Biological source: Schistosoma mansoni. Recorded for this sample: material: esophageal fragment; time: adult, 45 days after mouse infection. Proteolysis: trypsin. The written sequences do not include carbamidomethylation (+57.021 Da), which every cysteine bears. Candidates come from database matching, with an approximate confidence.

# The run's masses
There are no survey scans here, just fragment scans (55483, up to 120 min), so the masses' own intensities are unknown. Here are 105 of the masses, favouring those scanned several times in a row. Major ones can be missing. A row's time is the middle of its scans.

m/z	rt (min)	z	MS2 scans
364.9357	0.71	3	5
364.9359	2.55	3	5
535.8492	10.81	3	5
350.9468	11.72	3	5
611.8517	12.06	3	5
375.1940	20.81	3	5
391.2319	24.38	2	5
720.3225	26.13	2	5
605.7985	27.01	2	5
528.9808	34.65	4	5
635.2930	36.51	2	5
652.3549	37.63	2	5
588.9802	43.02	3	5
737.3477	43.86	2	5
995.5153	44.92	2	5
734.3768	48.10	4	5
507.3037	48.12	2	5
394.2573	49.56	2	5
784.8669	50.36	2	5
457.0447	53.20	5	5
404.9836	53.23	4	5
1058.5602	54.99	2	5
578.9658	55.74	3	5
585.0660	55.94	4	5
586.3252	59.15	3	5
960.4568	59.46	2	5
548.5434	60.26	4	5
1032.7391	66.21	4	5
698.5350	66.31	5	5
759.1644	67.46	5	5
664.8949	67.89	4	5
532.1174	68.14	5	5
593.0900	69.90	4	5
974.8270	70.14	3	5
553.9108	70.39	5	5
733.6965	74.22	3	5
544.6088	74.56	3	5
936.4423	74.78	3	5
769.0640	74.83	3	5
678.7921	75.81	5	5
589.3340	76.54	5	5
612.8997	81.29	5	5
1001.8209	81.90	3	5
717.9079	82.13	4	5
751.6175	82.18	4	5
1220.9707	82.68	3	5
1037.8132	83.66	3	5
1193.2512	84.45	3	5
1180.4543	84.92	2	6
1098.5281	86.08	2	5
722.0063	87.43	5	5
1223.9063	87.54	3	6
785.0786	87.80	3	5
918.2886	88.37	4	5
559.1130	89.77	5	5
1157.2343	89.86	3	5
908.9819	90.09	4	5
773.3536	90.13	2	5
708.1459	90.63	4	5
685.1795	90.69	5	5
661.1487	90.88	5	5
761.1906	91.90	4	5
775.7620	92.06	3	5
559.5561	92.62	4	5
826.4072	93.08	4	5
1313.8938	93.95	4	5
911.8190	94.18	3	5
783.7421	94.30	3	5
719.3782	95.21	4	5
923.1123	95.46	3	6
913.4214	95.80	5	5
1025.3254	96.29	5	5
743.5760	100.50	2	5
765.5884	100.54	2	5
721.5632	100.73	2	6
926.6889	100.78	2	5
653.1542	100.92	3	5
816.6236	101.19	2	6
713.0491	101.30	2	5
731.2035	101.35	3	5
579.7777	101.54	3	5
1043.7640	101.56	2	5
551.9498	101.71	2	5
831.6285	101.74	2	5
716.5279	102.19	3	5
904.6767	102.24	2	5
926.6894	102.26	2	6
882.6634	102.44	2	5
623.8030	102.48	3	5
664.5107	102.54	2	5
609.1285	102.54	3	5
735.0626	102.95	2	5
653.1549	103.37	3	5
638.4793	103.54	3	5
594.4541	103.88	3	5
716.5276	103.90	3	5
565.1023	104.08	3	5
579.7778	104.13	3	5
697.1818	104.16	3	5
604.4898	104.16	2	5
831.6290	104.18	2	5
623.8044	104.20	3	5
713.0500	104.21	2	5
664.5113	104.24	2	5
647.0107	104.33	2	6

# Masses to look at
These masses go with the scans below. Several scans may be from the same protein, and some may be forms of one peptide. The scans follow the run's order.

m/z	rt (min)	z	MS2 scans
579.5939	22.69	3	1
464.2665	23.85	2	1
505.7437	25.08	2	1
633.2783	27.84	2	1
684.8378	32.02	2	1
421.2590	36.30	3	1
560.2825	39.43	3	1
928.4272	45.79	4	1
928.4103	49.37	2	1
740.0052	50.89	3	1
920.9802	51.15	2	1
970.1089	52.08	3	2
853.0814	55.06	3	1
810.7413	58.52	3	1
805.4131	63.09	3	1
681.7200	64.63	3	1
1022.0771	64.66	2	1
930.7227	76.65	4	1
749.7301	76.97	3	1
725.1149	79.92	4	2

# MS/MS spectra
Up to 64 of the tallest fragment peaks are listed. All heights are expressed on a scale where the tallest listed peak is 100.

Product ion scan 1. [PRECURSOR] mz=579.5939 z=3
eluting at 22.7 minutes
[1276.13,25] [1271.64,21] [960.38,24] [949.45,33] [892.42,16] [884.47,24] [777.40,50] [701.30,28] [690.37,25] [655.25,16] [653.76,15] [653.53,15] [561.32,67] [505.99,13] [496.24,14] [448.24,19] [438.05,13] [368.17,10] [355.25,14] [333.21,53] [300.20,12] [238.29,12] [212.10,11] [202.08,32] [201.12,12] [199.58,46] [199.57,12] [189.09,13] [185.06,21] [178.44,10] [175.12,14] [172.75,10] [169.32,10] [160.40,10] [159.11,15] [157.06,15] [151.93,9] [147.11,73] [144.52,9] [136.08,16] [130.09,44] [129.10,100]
Explained peaks: [(147.11, "y1 +K"), (333.21, "y3 +SV"), (448.24, "y4 +D"), (561.32, "y5 +L"), (690.37, "y6 +E"), (777.40, "y7 +S"), (892.42, "y8 +D"), (949.45, "y9 +G"), (202.08, "b2 +SN"), (701.30, "b6"), (960.38, "b9 +SGD"), (129.10, "y1-H2O"), (130.09, "y1-NH3"), (185.06, "b2-NH3")]
Best hit: SNNRNDSGDSELDSVK
Certainty: 99%

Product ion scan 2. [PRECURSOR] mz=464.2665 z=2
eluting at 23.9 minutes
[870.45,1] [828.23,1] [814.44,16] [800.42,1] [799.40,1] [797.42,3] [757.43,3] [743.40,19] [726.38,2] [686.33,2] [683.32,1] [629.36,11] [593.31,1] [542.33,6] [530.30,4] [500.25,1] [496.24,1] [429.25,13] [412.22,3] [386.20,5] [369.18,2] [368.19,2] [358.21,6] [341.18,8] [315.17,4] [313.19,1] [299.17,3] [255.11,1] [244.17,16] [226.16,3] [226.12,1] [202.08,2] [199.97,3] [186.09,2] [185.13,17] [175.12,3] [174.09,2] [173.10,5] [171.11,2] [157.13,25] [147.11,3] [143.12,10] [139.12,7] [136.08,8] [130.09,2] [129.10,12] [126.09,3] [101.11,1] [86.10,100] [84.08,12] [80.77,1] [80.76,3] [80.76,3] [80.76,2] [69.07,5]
Explained peaks: [(147.11, "y1 +K"), (244.17, "y2 +P"), (358.21, "y3 +N"), (429.25, "y4 +A"), (542.33, "y5 +L"), (629.36, "y6 +S"), (743.40, "y7 +N"), (814.44, "y8 +A"), (185.13, "b2 +IA"), (299.17, "b3 +N"), (386.20, "b4 +S"), (129.10, "y1-H2O"), (130.09, "y1-NH3"), (226.16, "y2-H2O"), (341.18, "y3-NH3"), (412.22, "y4-NH3"), (726.38, "y7-NH3"), (797.42, "y8-NH3"), (368.19, "b4-H2O"), (369.18, "b4-NH3"), (157.13, "a2"), (174.09, "internal NS-CO"), (186.09, "internal AN"), (202.08, "internal NS"), (315.17, "internal NSL"), (84.08, "imm(K-NH3)"), (86.10, "imm(L/I)"), (101.11, "imm(K)")]
Best hit: IANSLANPK
Certainty: 99%

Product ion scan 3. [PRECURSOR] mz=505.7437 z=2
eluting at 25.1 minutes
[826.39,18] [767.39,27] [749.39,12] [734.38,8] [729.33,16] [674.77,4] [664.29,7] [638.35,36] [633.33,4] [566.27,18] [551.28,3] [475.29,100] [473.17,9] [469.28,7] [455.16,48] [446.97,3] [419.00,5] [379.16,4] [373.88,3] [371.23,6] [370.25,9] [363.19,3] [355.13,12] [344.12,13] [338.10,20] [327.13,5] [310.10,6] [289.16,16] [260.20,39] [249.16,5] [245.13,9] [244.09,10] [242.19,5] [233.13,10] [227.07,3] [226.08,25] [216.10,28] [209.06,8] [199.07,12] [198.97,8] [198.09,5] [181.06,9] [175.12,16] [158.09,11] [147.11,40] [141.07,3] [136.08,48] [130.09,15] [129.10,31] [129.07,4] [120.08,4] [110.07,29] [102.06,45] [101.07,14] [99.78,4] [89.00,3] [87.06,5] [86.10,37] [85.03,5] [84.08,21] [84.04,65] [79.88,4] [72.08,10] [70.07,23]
Explained peaks: [(147.11, "y1 +K"), (260.20, "y2 +L"), (475.29, "y4 +SQ"), (638.35, "y5 +Y"), (767.39, "y6 +E"), (244.09, "b2 +EN"), (129.10, "y1-H2O"), (130.09, "y1-NH3"), (242.19, "y2-H2O"), (370.25, "y3-H2O"), (371.23, "y3-NH3"), (749.39, "y6-H2O"), (226.08, "b2-H2O"), (227.07, "b2-NH3"), (355.13, "b3-H2O"), (102.06, "a1"), (216.10, "a2"), (379.16, "internal YSQ"), (84.04, "imm(E-H2O)"), (84.08, "imm(K-NH3)"), (86.10, "imm(L/I)"), (87.06, "imm(N)"), (101.07, "imm(Q)"), (136.08, "imm(Y)")]
Best hit: ENEYSQLK
Certainty: 99%

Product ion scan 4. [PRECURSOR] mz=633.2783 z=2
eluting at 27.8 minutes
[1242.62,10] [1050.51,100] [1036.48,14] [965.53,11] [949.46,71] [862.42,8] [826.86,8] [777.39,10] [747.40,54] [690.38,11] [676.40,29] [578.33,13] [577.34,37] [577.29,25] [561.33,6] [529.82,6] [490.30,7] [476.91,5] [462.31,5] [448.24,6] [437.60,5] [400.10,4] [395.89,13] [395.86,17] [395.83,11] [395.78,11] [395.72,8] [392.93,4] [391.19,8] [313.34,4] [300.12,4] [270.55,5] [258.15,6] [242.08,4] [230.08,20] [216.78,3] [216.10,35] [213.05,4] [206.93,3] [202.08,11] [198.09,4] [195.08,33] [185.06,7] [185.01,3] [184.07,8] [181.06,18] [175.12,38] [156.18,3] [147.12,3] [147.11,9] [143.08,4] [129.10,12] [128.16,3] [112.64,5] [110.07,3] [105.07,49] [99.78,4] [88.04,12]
Relative to scan 1, this peptide measures about 471.22 Da lighter. Recurring here: scan 1's y1, y4, y5, y6, y7 and y9. Shifted by that mass: that scan's b6 to 230.08 (b2 here).
Explained peaks: [(147.11, "y1 +K"), (448.24, "y4 +DSV"), (561.33, "y5 +L"), (690.38, "y6 +E"), (777.39, "y7 +S"), (949.46, "y9 +GD"), (1036.48, "y10 +S"), (230.08, "b2 +ND"), (129.10, "y1-H2O"), (213.05, "b2-NH3"), (202.08, "a2"), (88.04, "imm(D)")]
Best hit: NDSGDSELDSVK
Certainty: 99%

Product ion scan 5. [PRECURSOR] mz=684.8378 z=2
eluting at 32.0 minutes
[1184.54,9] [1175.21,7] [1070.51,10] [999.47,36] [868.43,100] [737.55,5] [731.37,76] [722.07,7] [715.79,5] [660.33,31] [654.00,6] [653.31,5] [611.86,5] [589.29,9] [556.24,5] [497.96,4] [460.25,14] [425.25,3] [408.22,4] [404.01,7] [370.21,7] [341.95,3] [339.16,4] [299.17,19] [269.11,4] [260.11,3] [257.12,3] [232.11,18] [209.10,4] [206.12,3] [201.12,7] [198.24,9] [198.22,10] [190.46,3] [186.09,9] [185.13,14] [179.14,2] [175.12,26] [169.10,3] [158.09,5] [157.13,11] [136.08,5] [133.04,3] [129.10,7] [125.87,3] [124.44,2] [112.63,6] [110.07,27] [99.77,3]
Explained peaks: [(175.12, "y1 +R"), (460.25, "y4 +LGD"), (589.29, "y5 +E"), (660.33, "y6 +A"), (731.37, "y7 +A"), (868.43, "y8 +H"), (999.47, "y9 +M"), (1070.51, "y10 +A"), (1184.54, "y11 +N"), (185.13, "b2 +LA"), (299.17, "b3 +N"), (370.21, "b4 +A"), (158.09, "y1-NH3"), (157.13, "a2"), (186.09, "internal AN"), (209.10, "internal HA"), (257.12, "internal ANA"), (269.11, "internal MH"), (110.07, "imm(H)")]
Best hit: LANAMHAAELGDR
Certainty: 99%

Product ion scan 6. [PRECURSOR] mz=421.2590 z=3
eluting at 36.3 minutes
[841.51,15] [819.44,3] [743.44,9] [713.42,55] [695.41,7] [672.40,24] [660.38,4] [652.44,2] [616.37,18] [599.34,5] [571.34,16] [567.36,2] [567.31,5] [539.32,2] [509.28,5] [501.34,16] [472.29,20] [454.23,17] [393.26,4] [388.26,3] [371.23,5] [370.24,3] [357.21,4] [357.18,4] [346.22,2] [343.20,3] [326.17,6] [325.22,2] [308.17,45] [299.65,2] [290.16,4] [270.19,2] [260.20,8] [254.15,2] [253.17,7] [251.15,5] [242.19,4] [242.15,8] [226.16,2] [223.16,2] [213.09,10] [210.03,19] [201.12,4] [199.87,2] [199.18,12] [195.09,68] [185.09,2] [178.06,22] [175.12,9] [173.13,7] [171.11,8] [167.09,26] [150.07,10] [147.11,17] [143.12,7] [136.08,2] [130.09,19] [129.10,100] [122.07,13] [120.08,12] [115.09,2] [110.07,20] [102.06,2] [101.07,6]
Explained peaks: [(147.11, "y1 +K"), (260.20, "y2 +L"), (388.26, "y3 +Q"), (501.34, "y4 +L"), (616.37, "y5 +D"), (713.42, "y6 +P"), (357.21, "y6^2+"), (841.51, "y7 +K"), (195.09, "b2 +GH"), (308.17, "b3 +L"), (129.10, "y1-H2O"), (130.09, "y1-NH3"), (242.19, "y2-H2O"), (370.24, "y3-H2O"), (371.23, "y3-NH3"), (599.34, "y5-NH3"), (695.41, "y6-H2O"), (290.16, "b3-H2O"), (167.09, "a2"), (185.09, "internal PD-CO"), (213.09, "internal PD"), (223.16, "internal HL-CO"), (226.16, "internal KP"), (242.15, "internal LQ"), (251.15, "internal HL"), (326.17, "internal PDL"), (357.18, "internal DLQ"), (454.23, "internal PDLQ"), (567.31, "internal PDLQL"), (101.07, "imm(Q)"), (110.07, "imm(H)")]
Best hit: GHLIKPDLQLK
Certainty: 99%

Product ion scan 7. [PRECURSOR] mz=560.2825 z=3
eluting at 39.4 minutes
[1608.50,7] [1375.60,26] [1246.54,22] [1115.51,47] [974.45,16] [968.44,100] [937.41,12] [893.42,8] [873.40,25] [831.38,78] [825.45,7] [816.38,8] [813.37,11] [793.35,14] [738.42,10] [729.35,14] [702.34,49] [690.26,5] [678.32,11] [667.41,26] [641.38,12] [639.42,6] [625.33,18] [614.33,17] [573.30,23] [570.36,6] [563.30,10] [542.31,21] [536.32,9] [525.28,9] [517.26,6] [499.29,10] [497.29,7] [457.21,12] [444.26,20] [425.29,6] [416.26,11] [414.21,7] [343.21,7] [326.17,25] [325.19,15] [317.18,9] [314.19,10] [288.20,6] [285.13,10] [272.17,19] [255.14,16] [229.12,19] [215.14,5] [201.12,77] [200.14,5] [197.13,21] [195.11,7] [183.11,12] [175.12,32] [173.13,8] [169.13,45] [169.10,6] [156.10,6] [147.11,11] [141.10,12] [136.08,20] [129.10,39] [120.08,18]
Explained peaks: [(175.12, "y1 +R"), (288.20, "y2 +L"), (416.26, "y3 +Q"), (563.30, "y4 +M[Oxidation]"), (678.32, "y5 +D"), (793.35, "y6 +D"), (937.41, "y8 +GS"), (542.31, "b4"), (641.38, "b5 +V"), (614.33, "y5-CH4SO"), (729.35, "y6-CH4SO"), (816.38, "y7-CH4SO"), (873.40, "y8-CH4SO"), (974.45, "y9-CH4SO"), (525.28, "b4-NH3"), (1246.54, "b11-NH3")]
Best hit: KNWIVTGSDDM[Oxidation]QLR
Certainty: 90%

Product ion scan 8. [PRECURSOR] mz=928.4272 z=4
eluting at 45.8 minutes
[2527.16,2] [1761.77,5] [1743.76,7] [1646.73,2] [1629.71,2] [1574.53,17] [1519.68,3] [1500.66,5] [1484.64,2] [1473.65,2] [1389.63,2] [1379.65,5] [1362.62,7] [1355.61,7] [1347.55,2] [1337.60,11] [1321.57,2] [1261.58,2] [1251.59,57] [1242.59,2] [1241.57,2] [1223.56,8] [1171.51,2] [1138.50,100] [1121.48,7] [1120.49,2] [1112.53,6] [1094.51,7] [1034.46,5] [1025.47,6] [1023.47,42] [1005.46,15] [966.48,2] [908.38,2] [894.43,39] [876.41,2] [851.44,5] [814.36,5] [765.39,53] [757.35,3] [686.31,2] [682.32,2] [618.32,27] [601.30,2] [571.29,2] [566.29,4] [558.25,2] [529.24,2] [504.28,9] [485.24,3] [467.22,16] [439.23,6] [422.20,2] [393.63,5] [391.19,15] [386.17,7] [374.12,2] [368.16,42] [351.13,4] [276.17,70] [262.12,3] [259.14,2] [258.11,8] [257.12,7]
Explained peaks: no assignments
Best hit: unknown

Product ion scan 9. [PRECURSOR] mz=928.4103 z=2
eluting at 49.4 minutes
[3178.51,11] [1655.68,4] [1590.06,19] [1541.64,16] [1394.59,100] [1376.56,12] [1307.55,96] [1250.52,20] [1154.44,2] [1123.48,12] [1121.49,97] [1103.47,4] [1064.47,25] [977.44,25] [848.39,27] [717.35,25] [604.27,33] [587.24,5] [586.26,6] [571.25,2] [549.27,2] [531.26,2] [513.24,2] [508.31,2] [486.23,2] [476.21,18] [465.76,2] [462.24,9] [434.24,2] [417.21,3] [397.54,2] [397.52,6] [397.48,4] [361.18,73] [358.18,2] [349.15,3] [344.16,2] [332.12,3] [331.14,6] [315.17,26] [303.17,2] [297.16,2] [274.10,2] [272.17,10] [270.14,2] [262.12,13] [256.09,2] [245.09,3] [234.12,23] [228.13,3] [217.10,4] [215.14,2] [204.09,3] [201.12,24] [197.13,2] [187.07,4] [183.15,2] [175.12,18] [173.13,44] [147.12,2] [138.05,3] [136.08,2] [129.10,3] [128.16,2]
Explained peaks: [(175.12, "y1 +R"), (361.18, "y3 +GE"), (476.21, "y4 +D"), (604.27, "y5 +Q"), (717.35, "y6 +I"), (848.39, "y7 +M"), (977.44, "y8 +E"), (1064.47, "y9 +S"), (1121.49, "y10 +G"), (1307.55, "y12 +GE"), (1394.59, "y13 +S"), (1541.64, "y14 +F"), (1655.68, "y15 +N"), (201.12, "b2 +SL"), (315.17, "b3 +N"), (462.24, "b4 +F"), (549.27, "b5 +S"), (344.16, "y3-NH3"), (586.26, "y5-H2O"), (587.24, "y5-NH3"), (1103.47, "y10-H2O"), (1376.56, "y13-H2O"), (297.16, "b3-H2O"), (531.26, "b5-H2O"), (173.13, "a2"), (434.24, "a4"), (187.07, "internal GE"), (228.13, "internal LN"), (234.12, "internal NF-CO"), (256.09, "internal SGE-H2O"), (262.12, "internal NF"), (274.10, "internal SGE"), (331.14, "internal NFS-H2O"), (349.15, "internal NFS")]
Best hit: SLNFSGEGSEMIQDGER
Certainty: 99%

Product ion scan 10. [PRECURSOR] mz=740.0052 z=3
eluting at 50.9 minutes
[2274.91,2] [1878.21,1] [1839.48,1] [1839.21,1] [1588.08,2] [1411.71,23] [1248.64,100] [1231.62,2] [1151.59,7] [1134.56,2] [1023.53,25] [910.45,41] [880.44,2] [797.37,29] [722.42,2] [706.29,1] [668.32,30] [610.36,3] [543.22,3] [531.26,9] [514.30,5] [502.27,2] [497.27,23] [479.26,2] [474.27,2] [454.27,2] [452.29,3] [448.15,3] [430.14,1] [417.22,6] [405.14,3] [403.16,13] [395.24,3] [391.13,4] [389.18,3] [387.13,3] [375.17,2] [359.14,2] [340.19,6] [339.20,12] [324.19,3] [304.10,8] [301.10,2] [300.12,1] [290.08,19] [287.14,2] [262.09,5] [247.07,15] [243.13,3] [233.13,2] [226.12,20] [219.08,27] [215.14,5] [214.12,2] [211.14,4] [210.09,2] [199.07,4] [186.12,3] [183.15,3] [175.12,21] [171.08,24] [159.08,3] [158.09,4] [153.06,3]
Explained peaks: [(175.12, "y1 +R"), (417.22, "y4 +ANG"), (531.26, "y5 +N"), (668.32, "y6 +H"), (797.37, "y7 +E"), (910.45, "y8 +I"), (1023.53, "y9 +I"), (1151.59, "y10 +Q"), (1248.64, "y11 +P"), (1411.71, "y12 +Y"), (247.07, "b2 +DM"), (304.10, "b3 +G"), (405.14, "b4 +T"), (158.09, "y1-NH3"), (1134.56, "y10-NH3"), (1231.62, "y11-NH3"), (387.13, "b4-H2O"), (219.08, "a2"), (159.08, "internal GT"), (215.14, "internal EI-CO"), (226.12, "internal PQ"), (243.13, "internal EI"), (262.09, "internal TC"), (290.08, "internal CE"), (339.20, "internal PQI"), (389.18, "internal YPQ"), (391.13, "internal TCE"), (403.16, "internal CEI"), (448.15, "internal GTCE"), (452.29, "internal PQII"), (502.27, "internal IYPQ")]
Best hit: DMGTCEIYPQIIEHNANGR
Certainty: 99%

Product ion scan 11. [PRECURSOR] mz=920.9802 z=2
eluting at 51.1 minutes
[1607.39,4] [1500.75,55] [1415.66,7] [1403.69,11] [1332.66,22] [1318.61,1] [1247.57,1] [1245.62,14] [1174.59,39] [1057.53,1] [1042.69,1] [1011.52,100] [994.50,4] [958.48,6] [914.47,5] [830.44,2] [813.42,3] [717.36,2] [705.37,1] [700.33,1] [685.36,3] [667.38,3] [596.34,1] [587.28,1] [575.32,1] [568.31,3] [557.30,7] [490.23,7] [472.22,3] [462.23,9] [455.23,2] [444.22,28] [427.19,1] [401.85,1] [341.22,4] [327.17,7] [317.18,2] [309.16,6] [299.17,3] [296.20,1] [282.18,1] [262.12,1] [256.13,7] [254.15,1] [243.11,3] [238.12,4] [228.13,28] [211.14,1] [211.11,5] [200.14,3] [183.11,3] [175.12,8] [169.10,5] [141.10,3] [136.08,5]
Explained peaks: [(175.12, "y1 +R"), (444.22, "y4 +PGD"), (557.30, "y5 +L"), (685.36, "y6 +Q"), (813.42, "y7 +Q"), (914.47, "y8 +T"), (1011.52, "y9 +P"), (1174.59, "y10 +Y"), (1245.62, "y11 +A"), (1332.66, "y12 +S"), (1403.69, "y13 +A"), (1500.75, "y14 +P"), (228.13, "b2 +LN"), (341.22, "b3 +L"), (596.34, "b6 +PAS"), (667.38, "b7 +A"), (830.44, "b8 +Y"), (427.19, "y4-NH3"), (994.50, "y9-NH3"), (211.11, "b2-NH3"), (200.14, "a2"), (141.10, "internal PA-CO"), (169.10, "internal PA"), (211.14, "internal LP"), (238.12, "internal PAS-H2O"), (256.13, "internal PAS"), (282.18, "internal LPA"), (309.16, "internal PTQ-H2O"), (327.17, "internal PTQ"), (455.23, "internal PTQQ"), (490.23, "internal YPTQ"), (568.31, "internal PTQQL"), (136.08, "imm(Y)")]
Best hit: LNLPASAYPTQQLPGDR
Certainty: 99%

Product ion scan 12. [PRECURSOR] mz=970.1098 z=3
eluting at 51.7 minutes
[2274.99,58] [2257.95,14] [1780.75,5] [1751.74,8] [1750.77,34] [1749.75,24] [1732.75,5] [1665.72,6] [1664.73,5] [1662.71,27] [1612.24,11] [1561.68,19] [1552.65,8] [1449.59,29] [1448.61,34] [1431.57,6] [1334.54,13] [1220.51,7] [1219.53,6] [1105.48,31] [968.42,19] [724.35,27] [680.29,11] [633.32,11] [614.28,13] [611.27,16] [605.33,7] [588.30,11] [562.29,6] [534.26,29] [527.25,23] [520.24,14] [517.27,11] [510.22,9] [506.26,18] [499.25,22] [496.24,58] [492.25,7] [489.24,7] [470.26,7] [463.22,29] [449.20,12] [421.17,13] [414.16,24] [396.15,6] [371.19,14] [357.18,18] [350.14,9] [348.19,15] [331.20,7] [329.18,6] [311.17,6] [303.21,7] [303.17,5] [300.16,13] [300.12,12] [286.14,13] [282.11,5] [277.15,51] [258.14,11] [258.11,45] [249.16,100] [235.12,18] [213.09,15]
Explained peaks: [(496.24, "y4"), (611.27, "y5 +D"), (724.35, "y6 +I"), (968.42, "y8 +ED"), (1105.48, "y9 +H"), (1220.51, "y10 +N[Deamidated]"), (1334.54, "y11 +N"), (1448.61, "y12 +N"), (1561.68, "y13 +I"), (1662.71, "y14 +T"), (1749.75, "y15 +S"), (277.15, "b2 +YL"), (348.19, "b3 +A"), (463.22, "b4 +D"), (534.26, "b5 +A"), (633.32, "b6 +V"), (258.14, "y2-H2O"), (1431.57, "y12-NH3"), (249.16, "a2"), (506.26, "a5"), (605.33, "a6"), (213.09, "internal PD"), (258.11, "internal ADA"), (282.11, "internal PDS-H2O"), (286.14, "internal DAV"), (300.12, "internal PDS"), (300.16, "internal LAD"), (311.17, "internal TIN-H2O"), (329.18, "internal TIN"), (350.14, "internal GYE"), (357.18, "internal ADAV"), (371.19, "internal LADA"), (414.16, "internal PDSN"), (449.20, "internal IDGY"), (527.25, "internal PDSNL"), (614.28, "internal PDSNLS"), (1750.77, "y15 M+1")]
Best hit: YLADAVPDSNLSTINNN[Deamidated]HEDIDGYEK
Certainty: 55%
Not ruled out: YLADAVPDSNLSTINN[Deamidated]NHEDIDGYEK, probability 40%

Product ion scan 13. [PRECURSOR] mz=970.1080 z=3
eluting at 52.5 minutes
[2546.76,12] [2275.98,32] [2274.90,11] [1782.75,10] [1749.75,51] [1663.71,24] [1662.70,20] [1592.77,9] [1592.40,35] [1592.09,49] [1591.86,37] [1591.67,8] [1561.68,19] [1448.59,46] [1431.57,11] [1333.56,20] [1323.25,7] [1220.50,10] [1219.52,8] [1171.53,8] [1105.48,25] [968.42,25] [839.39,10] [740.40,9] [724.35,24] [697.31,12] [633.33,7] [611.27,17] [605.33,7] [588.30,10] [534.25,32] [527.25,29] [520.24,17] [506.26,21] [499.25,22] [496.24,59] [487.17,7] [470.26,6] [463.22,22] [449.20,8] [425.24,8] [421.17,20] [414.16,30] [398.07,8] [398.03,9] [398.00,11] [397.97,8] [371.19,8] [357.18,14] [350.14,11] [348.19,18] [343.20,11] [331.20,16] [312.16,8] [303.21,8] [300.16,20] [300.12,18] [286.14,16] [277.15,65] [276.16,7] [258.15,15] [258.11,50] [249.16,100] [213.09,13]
Explained peaks: [(276.16, "y2 +EK"), (496.24, "y4 +GY"), (611.27, "y5 +D"), (724.35, "y6 +I"), (839.39, "y7 +D"), (968.42, "y8 +E"), (1105.48, "y9 +H"), (1219.52, "y10 +N"), (1333.56, "y11 +N"), (1448.59, "y12 +N[Deamidated]"), (1561.68, "y13 +I"), (1662.70, "y14 +T"), (1749.75, "y15 +S"), (2275.98, "y20"), (277.15, "b2 +YL"), (348.19, "b3 +A"), (463.22, "b4 +D"), (534.25, "b5 +A"), (633.33, "b6 +V"), (258.15, "y2-H2O"), (1431.57, "y12-NH3"), (249.16, "a2"), (506.26, "a5"), (605.33, "a6"), (213.09, "internal PD"), (258.11, "internal ADA"), (286.14, "internal DAV"), (300.12, "internal PDS"), (300.16, "internal LAD"), (312.16, "internal VPD"), (350.14, "internal GYE"), (357.18, "internal ADAV"), (371.19, "internal LADA"), (414.16, "internal PDSN"), (449.20, "internal IDGY"), (527.25, "internal PDSNL"), (1663.71, "y14 M+1")]
Best hit: YLADAVPDSNLSTIN[Deamidated]NNHEDIDGYEK
Certainty: 95%

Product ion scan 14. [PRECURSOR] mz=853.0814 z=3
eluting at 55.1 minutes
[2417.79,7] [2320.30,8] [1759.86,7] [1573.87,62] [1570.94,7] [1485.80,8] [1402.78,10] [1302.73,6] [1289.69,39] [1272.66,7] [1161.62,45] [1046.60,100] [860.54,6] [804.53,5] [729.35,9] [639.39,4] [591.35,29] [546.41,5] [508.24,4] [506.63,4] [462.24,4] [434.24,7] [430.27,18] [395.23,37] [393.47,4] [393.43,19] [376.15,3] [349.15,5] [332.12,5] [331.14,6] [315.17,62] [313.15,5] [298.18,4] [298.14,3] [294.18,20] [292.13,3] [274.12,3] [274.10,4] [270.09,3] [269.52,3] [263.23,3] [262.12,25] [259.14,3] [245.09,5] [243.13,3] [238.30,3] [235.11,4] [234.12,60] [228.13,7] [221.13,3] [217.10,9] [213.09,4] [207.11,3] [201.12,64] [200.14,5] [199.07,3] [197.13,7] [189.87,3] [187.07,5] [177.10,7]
Against scan 9, this peptide measures about 701.42 Da heavier. Recurring here: scan 9's b2, b3 and b4.
Explained peaks: [(294.18, "y2 +FK"), (395.23, "y3 +T"), (591.35, "y5 +PV"), (860.54, "y7 +RL"), (1046.60, "y9 +GE"), (1161.62, "y10 +D"), (1289.69, "y11 +Q"), (1402.78, "y12 +I"), (201.12, "b2 +SL"), (315.17, "b3 +N"), (462.24, "b4 +F"), (1272.66, "y11-NH3"), (1485.80, "y13-CH4SO"), (298.14, "b3-NH3"), (434.24, "a4"), (187.07, "internal GE"), (197.13, "internal PV"), (200.14, "internal LN-CO"), (207.11, "internal FS-CO"), (217.10, "internal FS-H2O"), (228.13, "internal LN"), (234.12, "internal NF-CO"), (235.11, "internal FS"), (262.12, "internal NF"), (274.10, "internal SGE"), (274.12, "internal FSG-H2O"), (292.13, "internal FSG"), (298.18, "internal PVT"), (331.14, "internal NFS-H2O"), (349.15, "internal NFS")]
Best hit: SLNFSGEGSEM[Oxidation]IQDGERLPVTFK
Certainty: 99%

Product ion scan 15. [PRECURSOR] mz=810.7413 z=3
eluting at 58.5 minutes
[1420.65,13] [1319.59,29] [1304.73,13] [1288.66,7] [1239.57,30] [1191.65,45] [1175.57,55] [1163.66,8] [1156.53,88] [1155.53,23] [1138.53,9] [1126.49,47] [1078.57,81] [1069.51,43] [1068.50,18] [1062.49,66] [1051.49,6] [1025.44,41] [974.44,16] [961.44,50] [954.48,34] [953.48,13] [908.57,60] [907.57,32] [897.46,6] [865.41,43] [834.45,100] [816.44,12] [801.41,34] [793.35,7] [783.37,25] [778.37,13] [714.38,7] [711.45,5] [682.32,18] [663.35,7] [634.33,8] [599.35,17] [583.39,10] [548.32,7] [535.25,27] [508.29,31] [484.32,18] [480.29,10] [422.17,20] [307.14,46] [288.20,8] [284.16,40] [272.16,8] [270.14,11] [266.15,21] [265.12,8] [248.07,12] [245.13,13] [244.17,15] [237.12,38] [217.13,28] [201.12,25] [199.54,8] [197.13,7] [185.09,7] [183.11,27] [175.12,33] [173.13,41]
Explained peaks: [(175.12, "y1 +R"), (288.20, "y2 +I"), (548.32, "y4 +M[Oxidation]L"), (663.35, "y5 +D"), (778.37, "y6 +D"), (865.41, "y7 +S"), (1025.44, "y8 +C"), (1126.49, "y9 +T"), (1239.57, "y10 +L"), (201.12, "b2 +SI"), (272.16, "b3 +A"), (508.29, "b5 +VH"), (834.45, "b8 +PTQ"), (1078.57, "b10 +PF"), (1191.65, "b11 +I"), (1304.73, "b12 +L"), (484.32, "y4-CH4SO"), (266.15, "y4-NH3^2+"), (599.35, "y5-CH4SO"), (714.38, "y6-CH4SO"), (801.41, "y7-CH4SO"), (961.44, "y8-CH4SO"), (1062.49, "y9-CH4SO"), (1175.57, "y10-CH4SO"), (1288.66, "y11-CH4SO"), (183.11, "b2-H2O"), (816.44, "b8-H2O"), (173.13, "a2"), (244.17, "a3"), (480.29, "a5"), (1163.66, "a11"), (217.13, "internal PF-CO"), (245.13, "internal PF"), (248.07, "internal CS")]
Best hit: SIAVHPTQPFILTCSDDM[Oxidation]LIR
Certainty: 99%

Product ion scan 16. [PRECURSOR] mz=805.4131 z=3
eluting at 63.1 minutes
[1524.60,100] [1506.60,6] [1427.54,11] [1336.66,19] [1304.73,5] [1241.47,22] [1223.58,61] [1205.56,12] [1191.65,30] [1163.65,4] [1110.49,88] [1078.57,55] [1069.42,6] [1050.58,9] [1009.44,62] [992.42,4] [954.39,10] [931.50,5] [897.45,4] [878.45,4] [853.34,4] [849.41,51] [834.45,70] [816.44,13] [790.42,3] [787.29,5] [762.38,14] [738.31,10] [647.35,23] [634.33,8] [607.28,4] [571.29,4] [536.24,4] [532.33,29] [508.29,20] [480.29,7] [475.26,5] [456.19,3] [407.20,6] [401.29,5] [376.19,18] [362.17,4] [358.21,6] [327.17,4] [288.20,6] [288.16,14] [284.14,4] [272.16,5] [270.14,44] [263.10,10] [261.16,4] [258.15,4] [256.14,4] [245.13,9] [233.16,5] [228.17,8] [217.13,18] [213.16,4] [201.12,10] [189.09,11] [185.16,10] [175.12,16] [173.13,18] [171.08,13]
Relative to scan 15, this peptide measures about 15.98 Da lighter. The peaks in common include scan 15's b3, b5, b8, b10, b11, b12, y1 and y2. Moved by the same mass: scan 15's y4 to 532.33, y5 to 647.35, y6 to 762.38, y7 to 849.41, y8 to 1009.44.
Explained peaks: [(175.12, "y1 +R"), (288.20, "y2 +I"), (401.29, "y3 +L"), (532.33, "y4 +M"), (647.35, "y5 +D"), (762.38, "y6 +D"), (849.41, "y7 +S"), (1009.44, "y8 +C"), (1110.49, "y9 +T"), (1223.58, "y10 +L"), (1336.66, "y11 +I"), (201.12, "b2 +SI"), (272.16, "b3 +A"), (508.29, "b5 +VH"), (834.45, "b8 +PTQ"), (931.50, "b9 +P"), (1078.57, "b10 +F"), (1191.65, "b11 +I"), (1304.73, "b12 +L"), (992.42, "y8-NH3"), (1205.56, "y10-H2O"), (816.44, "b8-H2O"), (173.13, "a2"), (480.29, "a5"), (1050.58, "a10"), (1163.65, "a11"), (217.13, "internal PF-CO"), (233.16, "internal FI-CO"), (245.13, "internal PF"), (261.16, "internal FI"), (327.17, "internal PTQ"), (358.21, "internal PFI"), (571.29, "internal PTQPF")]
Best hit: SIAVHPTQPFILTCSDDMLIR
Certainty: 99%
Likely interfering peptide: STVIFDVKPWGDDTDMAEMEK (3+), giving b2 189.09, b3 288.16, y3 407.20, y4 536.24, y5 607.28, y6 738.31, y7 853.34, y8 954.39, y9 1069.42, y11 1241.47, y12 1427.54, y13 1524.60

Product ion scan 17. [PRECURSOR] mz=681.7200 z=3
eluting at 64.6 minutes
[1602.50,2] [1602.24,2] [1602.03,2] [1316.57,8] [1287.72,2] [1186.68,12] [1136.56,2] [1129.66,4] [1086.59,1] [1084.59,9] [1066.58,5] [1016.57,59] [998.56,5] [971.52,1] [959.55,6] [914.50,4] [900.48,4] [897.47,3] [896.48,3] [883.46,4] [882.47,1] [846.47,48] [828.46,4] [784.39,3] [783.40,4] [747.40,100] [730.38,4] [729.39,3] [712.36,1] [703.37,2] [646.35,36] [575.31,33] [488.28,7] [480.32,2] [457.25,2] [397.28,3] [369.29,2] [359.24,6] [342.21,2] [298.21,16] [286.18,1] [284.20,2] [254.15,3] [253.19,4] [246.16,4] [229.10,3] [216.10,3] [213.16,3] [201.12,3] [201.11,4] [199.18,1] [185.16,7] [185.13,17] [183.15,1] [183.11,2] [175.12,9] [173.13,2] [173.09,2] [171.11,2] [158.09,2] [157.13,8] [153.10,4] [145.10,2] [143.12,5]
Explained peaks: [(175.12, "y1 +R"), (246.16, "y2 +A"), (359.24, "y3 +L"), (488.28, "y4 +E"), (575.31, "y5 +S"), (646.35, "y6 +A"), (747.40, "y7 +T"), (846.47, "y8 +V"), (959.55, "y9 +L"), (1016.57, "y10 +G"), (1129.66, "y11 +I"), (1186.68, "y12 +G"), (1287.72, "y13 +T"), (185.13, "b2 +LA"), (298.21, "b3 +I"), (397.28, "b4 +V"), (914.50, "b10"), (1084.59, "b12 +IG"), (158.09, "y1-NH3"), (342.21, "y3-NH3"), (729.39, "y7-H2O"), (730.38, "y7-NH3"), (828.46, "y8-H2O"), (998.56, "y10-H2O"), (480.32, "b5-H2O"), (896.48, "b10-H2O"), (897.47, "b10-NH3"), (1066.58, "b12-H2O"), (157.13, "a2"), (369.29, "a4"), (143.12, "internal GI-CO"), (145.10, "internal TA-CO"), (171.11, "internal GI"), (173.09, "internal TA"), (173.13, "internal VT-CO"), (183.11, "internal VT-H2O"), (185.16, "internal IV-CO"), (201.12, "internal VT"), (213.16, "internal IV"), (216.10, "internal NT"), (284.20, "internal AIV")]
Best hit: LAIVTGSNTGIGLVTASELAR
Certainty: 99%

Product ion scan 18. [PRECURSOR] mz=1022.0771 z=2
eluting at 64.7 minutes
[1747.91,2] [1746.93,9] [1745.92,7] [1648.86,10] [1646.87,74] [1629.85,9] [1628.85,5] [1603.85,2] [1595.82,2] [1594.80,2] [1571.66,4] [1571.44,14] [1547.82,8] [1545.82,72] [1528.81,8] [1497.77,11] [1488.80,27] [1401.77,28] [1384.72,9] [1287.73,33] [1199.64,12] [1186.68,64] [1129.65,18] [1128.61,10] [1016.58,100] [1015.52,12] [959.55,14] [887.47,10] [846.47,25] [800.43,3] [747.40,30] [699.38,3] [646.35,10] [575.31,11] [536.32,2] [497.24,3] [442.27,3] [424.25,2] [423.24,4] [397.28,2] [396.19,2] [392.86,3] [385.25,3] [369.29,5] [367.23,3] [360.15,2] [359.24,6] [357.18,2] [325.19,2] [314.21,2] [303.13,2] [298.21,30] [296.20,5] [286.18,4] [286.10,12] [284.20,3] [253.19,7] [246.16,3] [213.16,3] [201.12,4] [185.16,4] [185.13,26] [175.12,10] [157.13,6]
Same neutral mass as scan 17, at another charge and at about the same time. Shared peaks include scan 17's y6, y7, y8, y9, y10, y11, y12 and y13.
Explained peaks: [(175.12, "y1 +R"), (246.16, "y2 +A"), (359.24, "y3 +L"), (575.31, "y5 +SE"), (646.35, "y6 +A"), (747.40, "y7 +T"), (846.47, "y8 +V"), (959.55, "y9 +L"), (1016.58, "y10 +G"), (1129.65, "y11 +I"), (1186.68, "y12 +G"), (1287.73, "y13 +T"), (1401.77, "y14 +N"), (1488.80, "y15 +S"), (1545.82, "y16 +G"), (1646.87, "y17 +T"), (185.13, "b2 +LA"), (298.21, "b3 +I"), (397.28, "b4 +V"), (1528.81, "y16-NH3"), (1628.85, "y17-H2O"), (1629.85, "y17-NH3"), (157.13, "a2"), (369.29, "a4"), (185.16, "internal IV-CO"), (201.12, "internal VT"), (213.16, "internal IV"), (284.20, "internal AIV"), (296.20, "internal IVT-H2O"), (303.13, "internal SNT"), (314.21, "internal IVT"), (360.15, "internal TGSN"), (385.25, "internal AIVT")]
Best hit: LAIVTGSNTGIGLVTASELAR
Certainty: 99%

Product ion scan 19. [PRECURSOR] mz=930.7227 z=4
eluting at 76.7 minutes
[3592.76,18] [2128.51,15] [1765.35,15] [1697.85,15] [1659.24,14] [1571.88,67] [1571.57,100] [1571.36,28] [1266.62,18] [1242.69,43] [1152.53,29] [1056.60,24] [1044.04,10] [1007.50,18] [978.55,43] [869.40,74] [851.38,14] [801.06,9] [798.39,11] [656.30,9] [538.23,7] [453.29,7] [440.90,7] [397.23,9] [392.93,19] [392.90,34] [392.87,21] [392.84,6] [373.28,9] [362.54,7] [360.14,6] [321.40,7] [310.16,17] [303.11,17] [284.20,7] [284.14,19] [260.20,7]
Explained peaks: [(260.20, "y2 +IK"), (373.28, "y3 +L"), (1056.60, "y9"), (1242.69, "y10 +W"), (869.40, "b8"), (1152.53, "b10 +PW"), (1007.50, "b26^3+"), (851.38, "b8-H2O"), (303.11, "internal CAA"), (397.23, "internal PWI")]
Best hit: SVDLHSTEPWICAALYNGNVHIWNIEAQQLIK
Certainty: 60%

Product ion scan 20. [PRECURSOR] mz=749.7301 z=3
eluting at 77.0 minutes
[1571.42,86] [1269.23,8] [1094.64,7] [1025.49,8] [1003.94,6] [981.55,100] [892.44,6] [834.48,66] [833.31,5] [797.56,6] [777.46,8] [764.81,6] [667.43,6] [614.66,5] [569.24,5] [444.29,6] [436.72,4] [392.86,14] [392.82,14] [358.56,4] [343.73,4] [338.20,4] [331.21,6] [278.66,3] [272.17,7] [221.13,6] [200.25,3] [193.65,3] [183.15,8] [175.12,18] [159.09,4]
Explained peaks: [(175.12, "y1 +R"), (331.21, "y3 +GV"), (444.29, "y4 +L"), (777.46, "y7 +GYL"), (834.48, "y8 +G"), (981.55, "y9 +F"), (1094.64, "y10 +I"), (1025.49, "b9"), (221.13, "a2")]
Best hit: TFKLDYGAEQIFGGYLLGVR
Certainty: 90%

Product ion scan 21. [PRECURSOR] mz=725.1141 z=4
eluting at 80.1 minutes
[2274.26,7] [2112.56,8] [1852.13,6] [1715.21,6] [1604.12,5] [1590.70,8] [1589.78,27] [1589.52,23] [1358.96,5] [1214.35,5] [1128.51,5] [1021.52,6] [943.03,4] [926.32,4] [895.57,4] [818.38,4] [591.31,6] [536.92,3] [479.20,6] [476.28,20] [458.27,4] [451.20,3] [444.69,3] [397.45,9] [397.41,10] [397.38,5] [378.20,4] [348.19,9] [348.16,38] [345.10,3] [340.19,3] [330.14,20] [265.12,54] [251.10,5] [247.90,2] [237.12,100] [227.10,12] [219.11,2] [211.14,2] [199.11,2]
Explained peaks: [(348.19, "y3 +SNK"), (476.28, "y4 +K"), (591.31, "y5 +D"), (1021.52, "y16^2+"), (265.12, "b2 +TY"), (378.20, "b3 +L"), (458.27, "y4-H2O"), (237.12, "a2"), (199.11, "internal PE-CO"), (211.14, "internal LP"), (227.10, "internal PE"), (251.10, "internal SY"), (330.14, "internal PSY-H2O"), (340.19, "internal PEI"), (348.16, "internal PSY"), (479.20, "internal PSYM")]
Best hit: TYLPSYMPEIVEQWRNWLDKSNK
Certainty: 90%

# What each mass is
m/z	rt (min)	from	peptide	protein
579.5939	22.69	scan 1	SNNRNDSGDSELDSVK	Beta'-coat protein (A0A3Q0KCM5)
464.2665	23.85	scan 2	IANSLANPK	Beta'-coat protein (A0A3Q0KCM5)
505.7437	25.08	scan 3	ENEYSQLK	Retinol dehydrogenase 12 (A0A3Q0KVF6)
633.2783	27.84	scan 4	NDSGDSELDSVK	Beta'-coat protein (A0A3Q0KCM5)
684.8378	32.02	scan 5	LANAMHAAELGDR	Retinol dehydrogenase 12 (A0A3Q0KVF6)
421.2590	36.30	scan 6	GHLIKPDLQLK	Retinol dehydrogenase 12 (A0A3Q0KVF6)
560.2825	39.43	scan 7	KNWIVTGSDDM[Oxidation]QLR	Beta'-coat protein (A0A3Q0KCM5)
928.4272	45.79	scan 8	unknown	-
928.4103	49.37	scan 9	SLNFSGEGSEMIQDGER	Beta'-coat protein (A0A3Q0KCM5)
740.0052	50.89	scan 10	DMGTCEIYPQIIEHNANGR	Beta'-coat protein (A0A3Q0KCM5)
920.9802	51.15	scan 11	LNLPASAYPTQQLPGDR	Beta'-coat protein (A0A3Q0KCM5)
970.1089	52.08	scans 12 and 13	YLADAVPDSNLSTIN[Deamidated]NNHEDIDGYEK	Beta'-coat protein (A0A3Q0KCM5)
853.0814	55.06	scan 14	SLNFSGEGSEM[Oxidation]IQDGERLPVTFK	Beta'-coat protein (A0A3Q0KCM5)
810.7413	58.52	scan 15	SIAVHPTQPFILTCSDDM[Oxidation]LIR	Beta'-coat protein (A0A3Q0KCM5)
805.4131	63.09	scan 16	SIAVHPTQPFILTCSDDMLIR	Beta'-coat protein (A0A3Q0KCM5)
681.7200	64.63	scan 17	LAIVTGSNTGIGLVTASELAR	Retinol dehydrogenase 12 (A0A3Q0KVF6)
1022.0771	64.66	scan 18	LAIVTGSNTGIGLVTASELAR	Retinol dehydrogenase 12 (A0A3Q0KVF6)
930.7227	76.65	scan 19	SVDLHSTEPWICAALYNGNVHIWNIEAQQLIK (uncertain)	Beta'-coat protein (A0A3Q0KCM5), if the peptide is right
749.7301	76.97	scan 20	TFKLDYGAEQIFGGYLLGVR	Beta'-coat protein (A0A3Q0KCM5)
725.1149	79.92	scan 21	TYLPSYMPEIVEQWRNWLDKSNK	Beta'-coat protein (A0A3Q0KCM5)

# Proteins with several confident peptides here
- Scans 1, 2, 4, 7, 9, 10, 11, 12, 13, 14, 15, 16, 20 and 21: 12 peptides of Beta'-coat protein (A0A3Q0KCM5). These scans cover residues 69-82, 104-124, 329-370, 429-448, 496-521, 774-796, 801-809, 836-852 and 918-933 of its 1023 residues. Scan 19 may belong here too.
- Scans 3, 5, 6, 17 and 18: 4 peptides of Retinol dehydrogenase 12 (A0A3Q0KVF6). These scans cover residues 22-42, 186-204 and 211-223 of its 323 residues.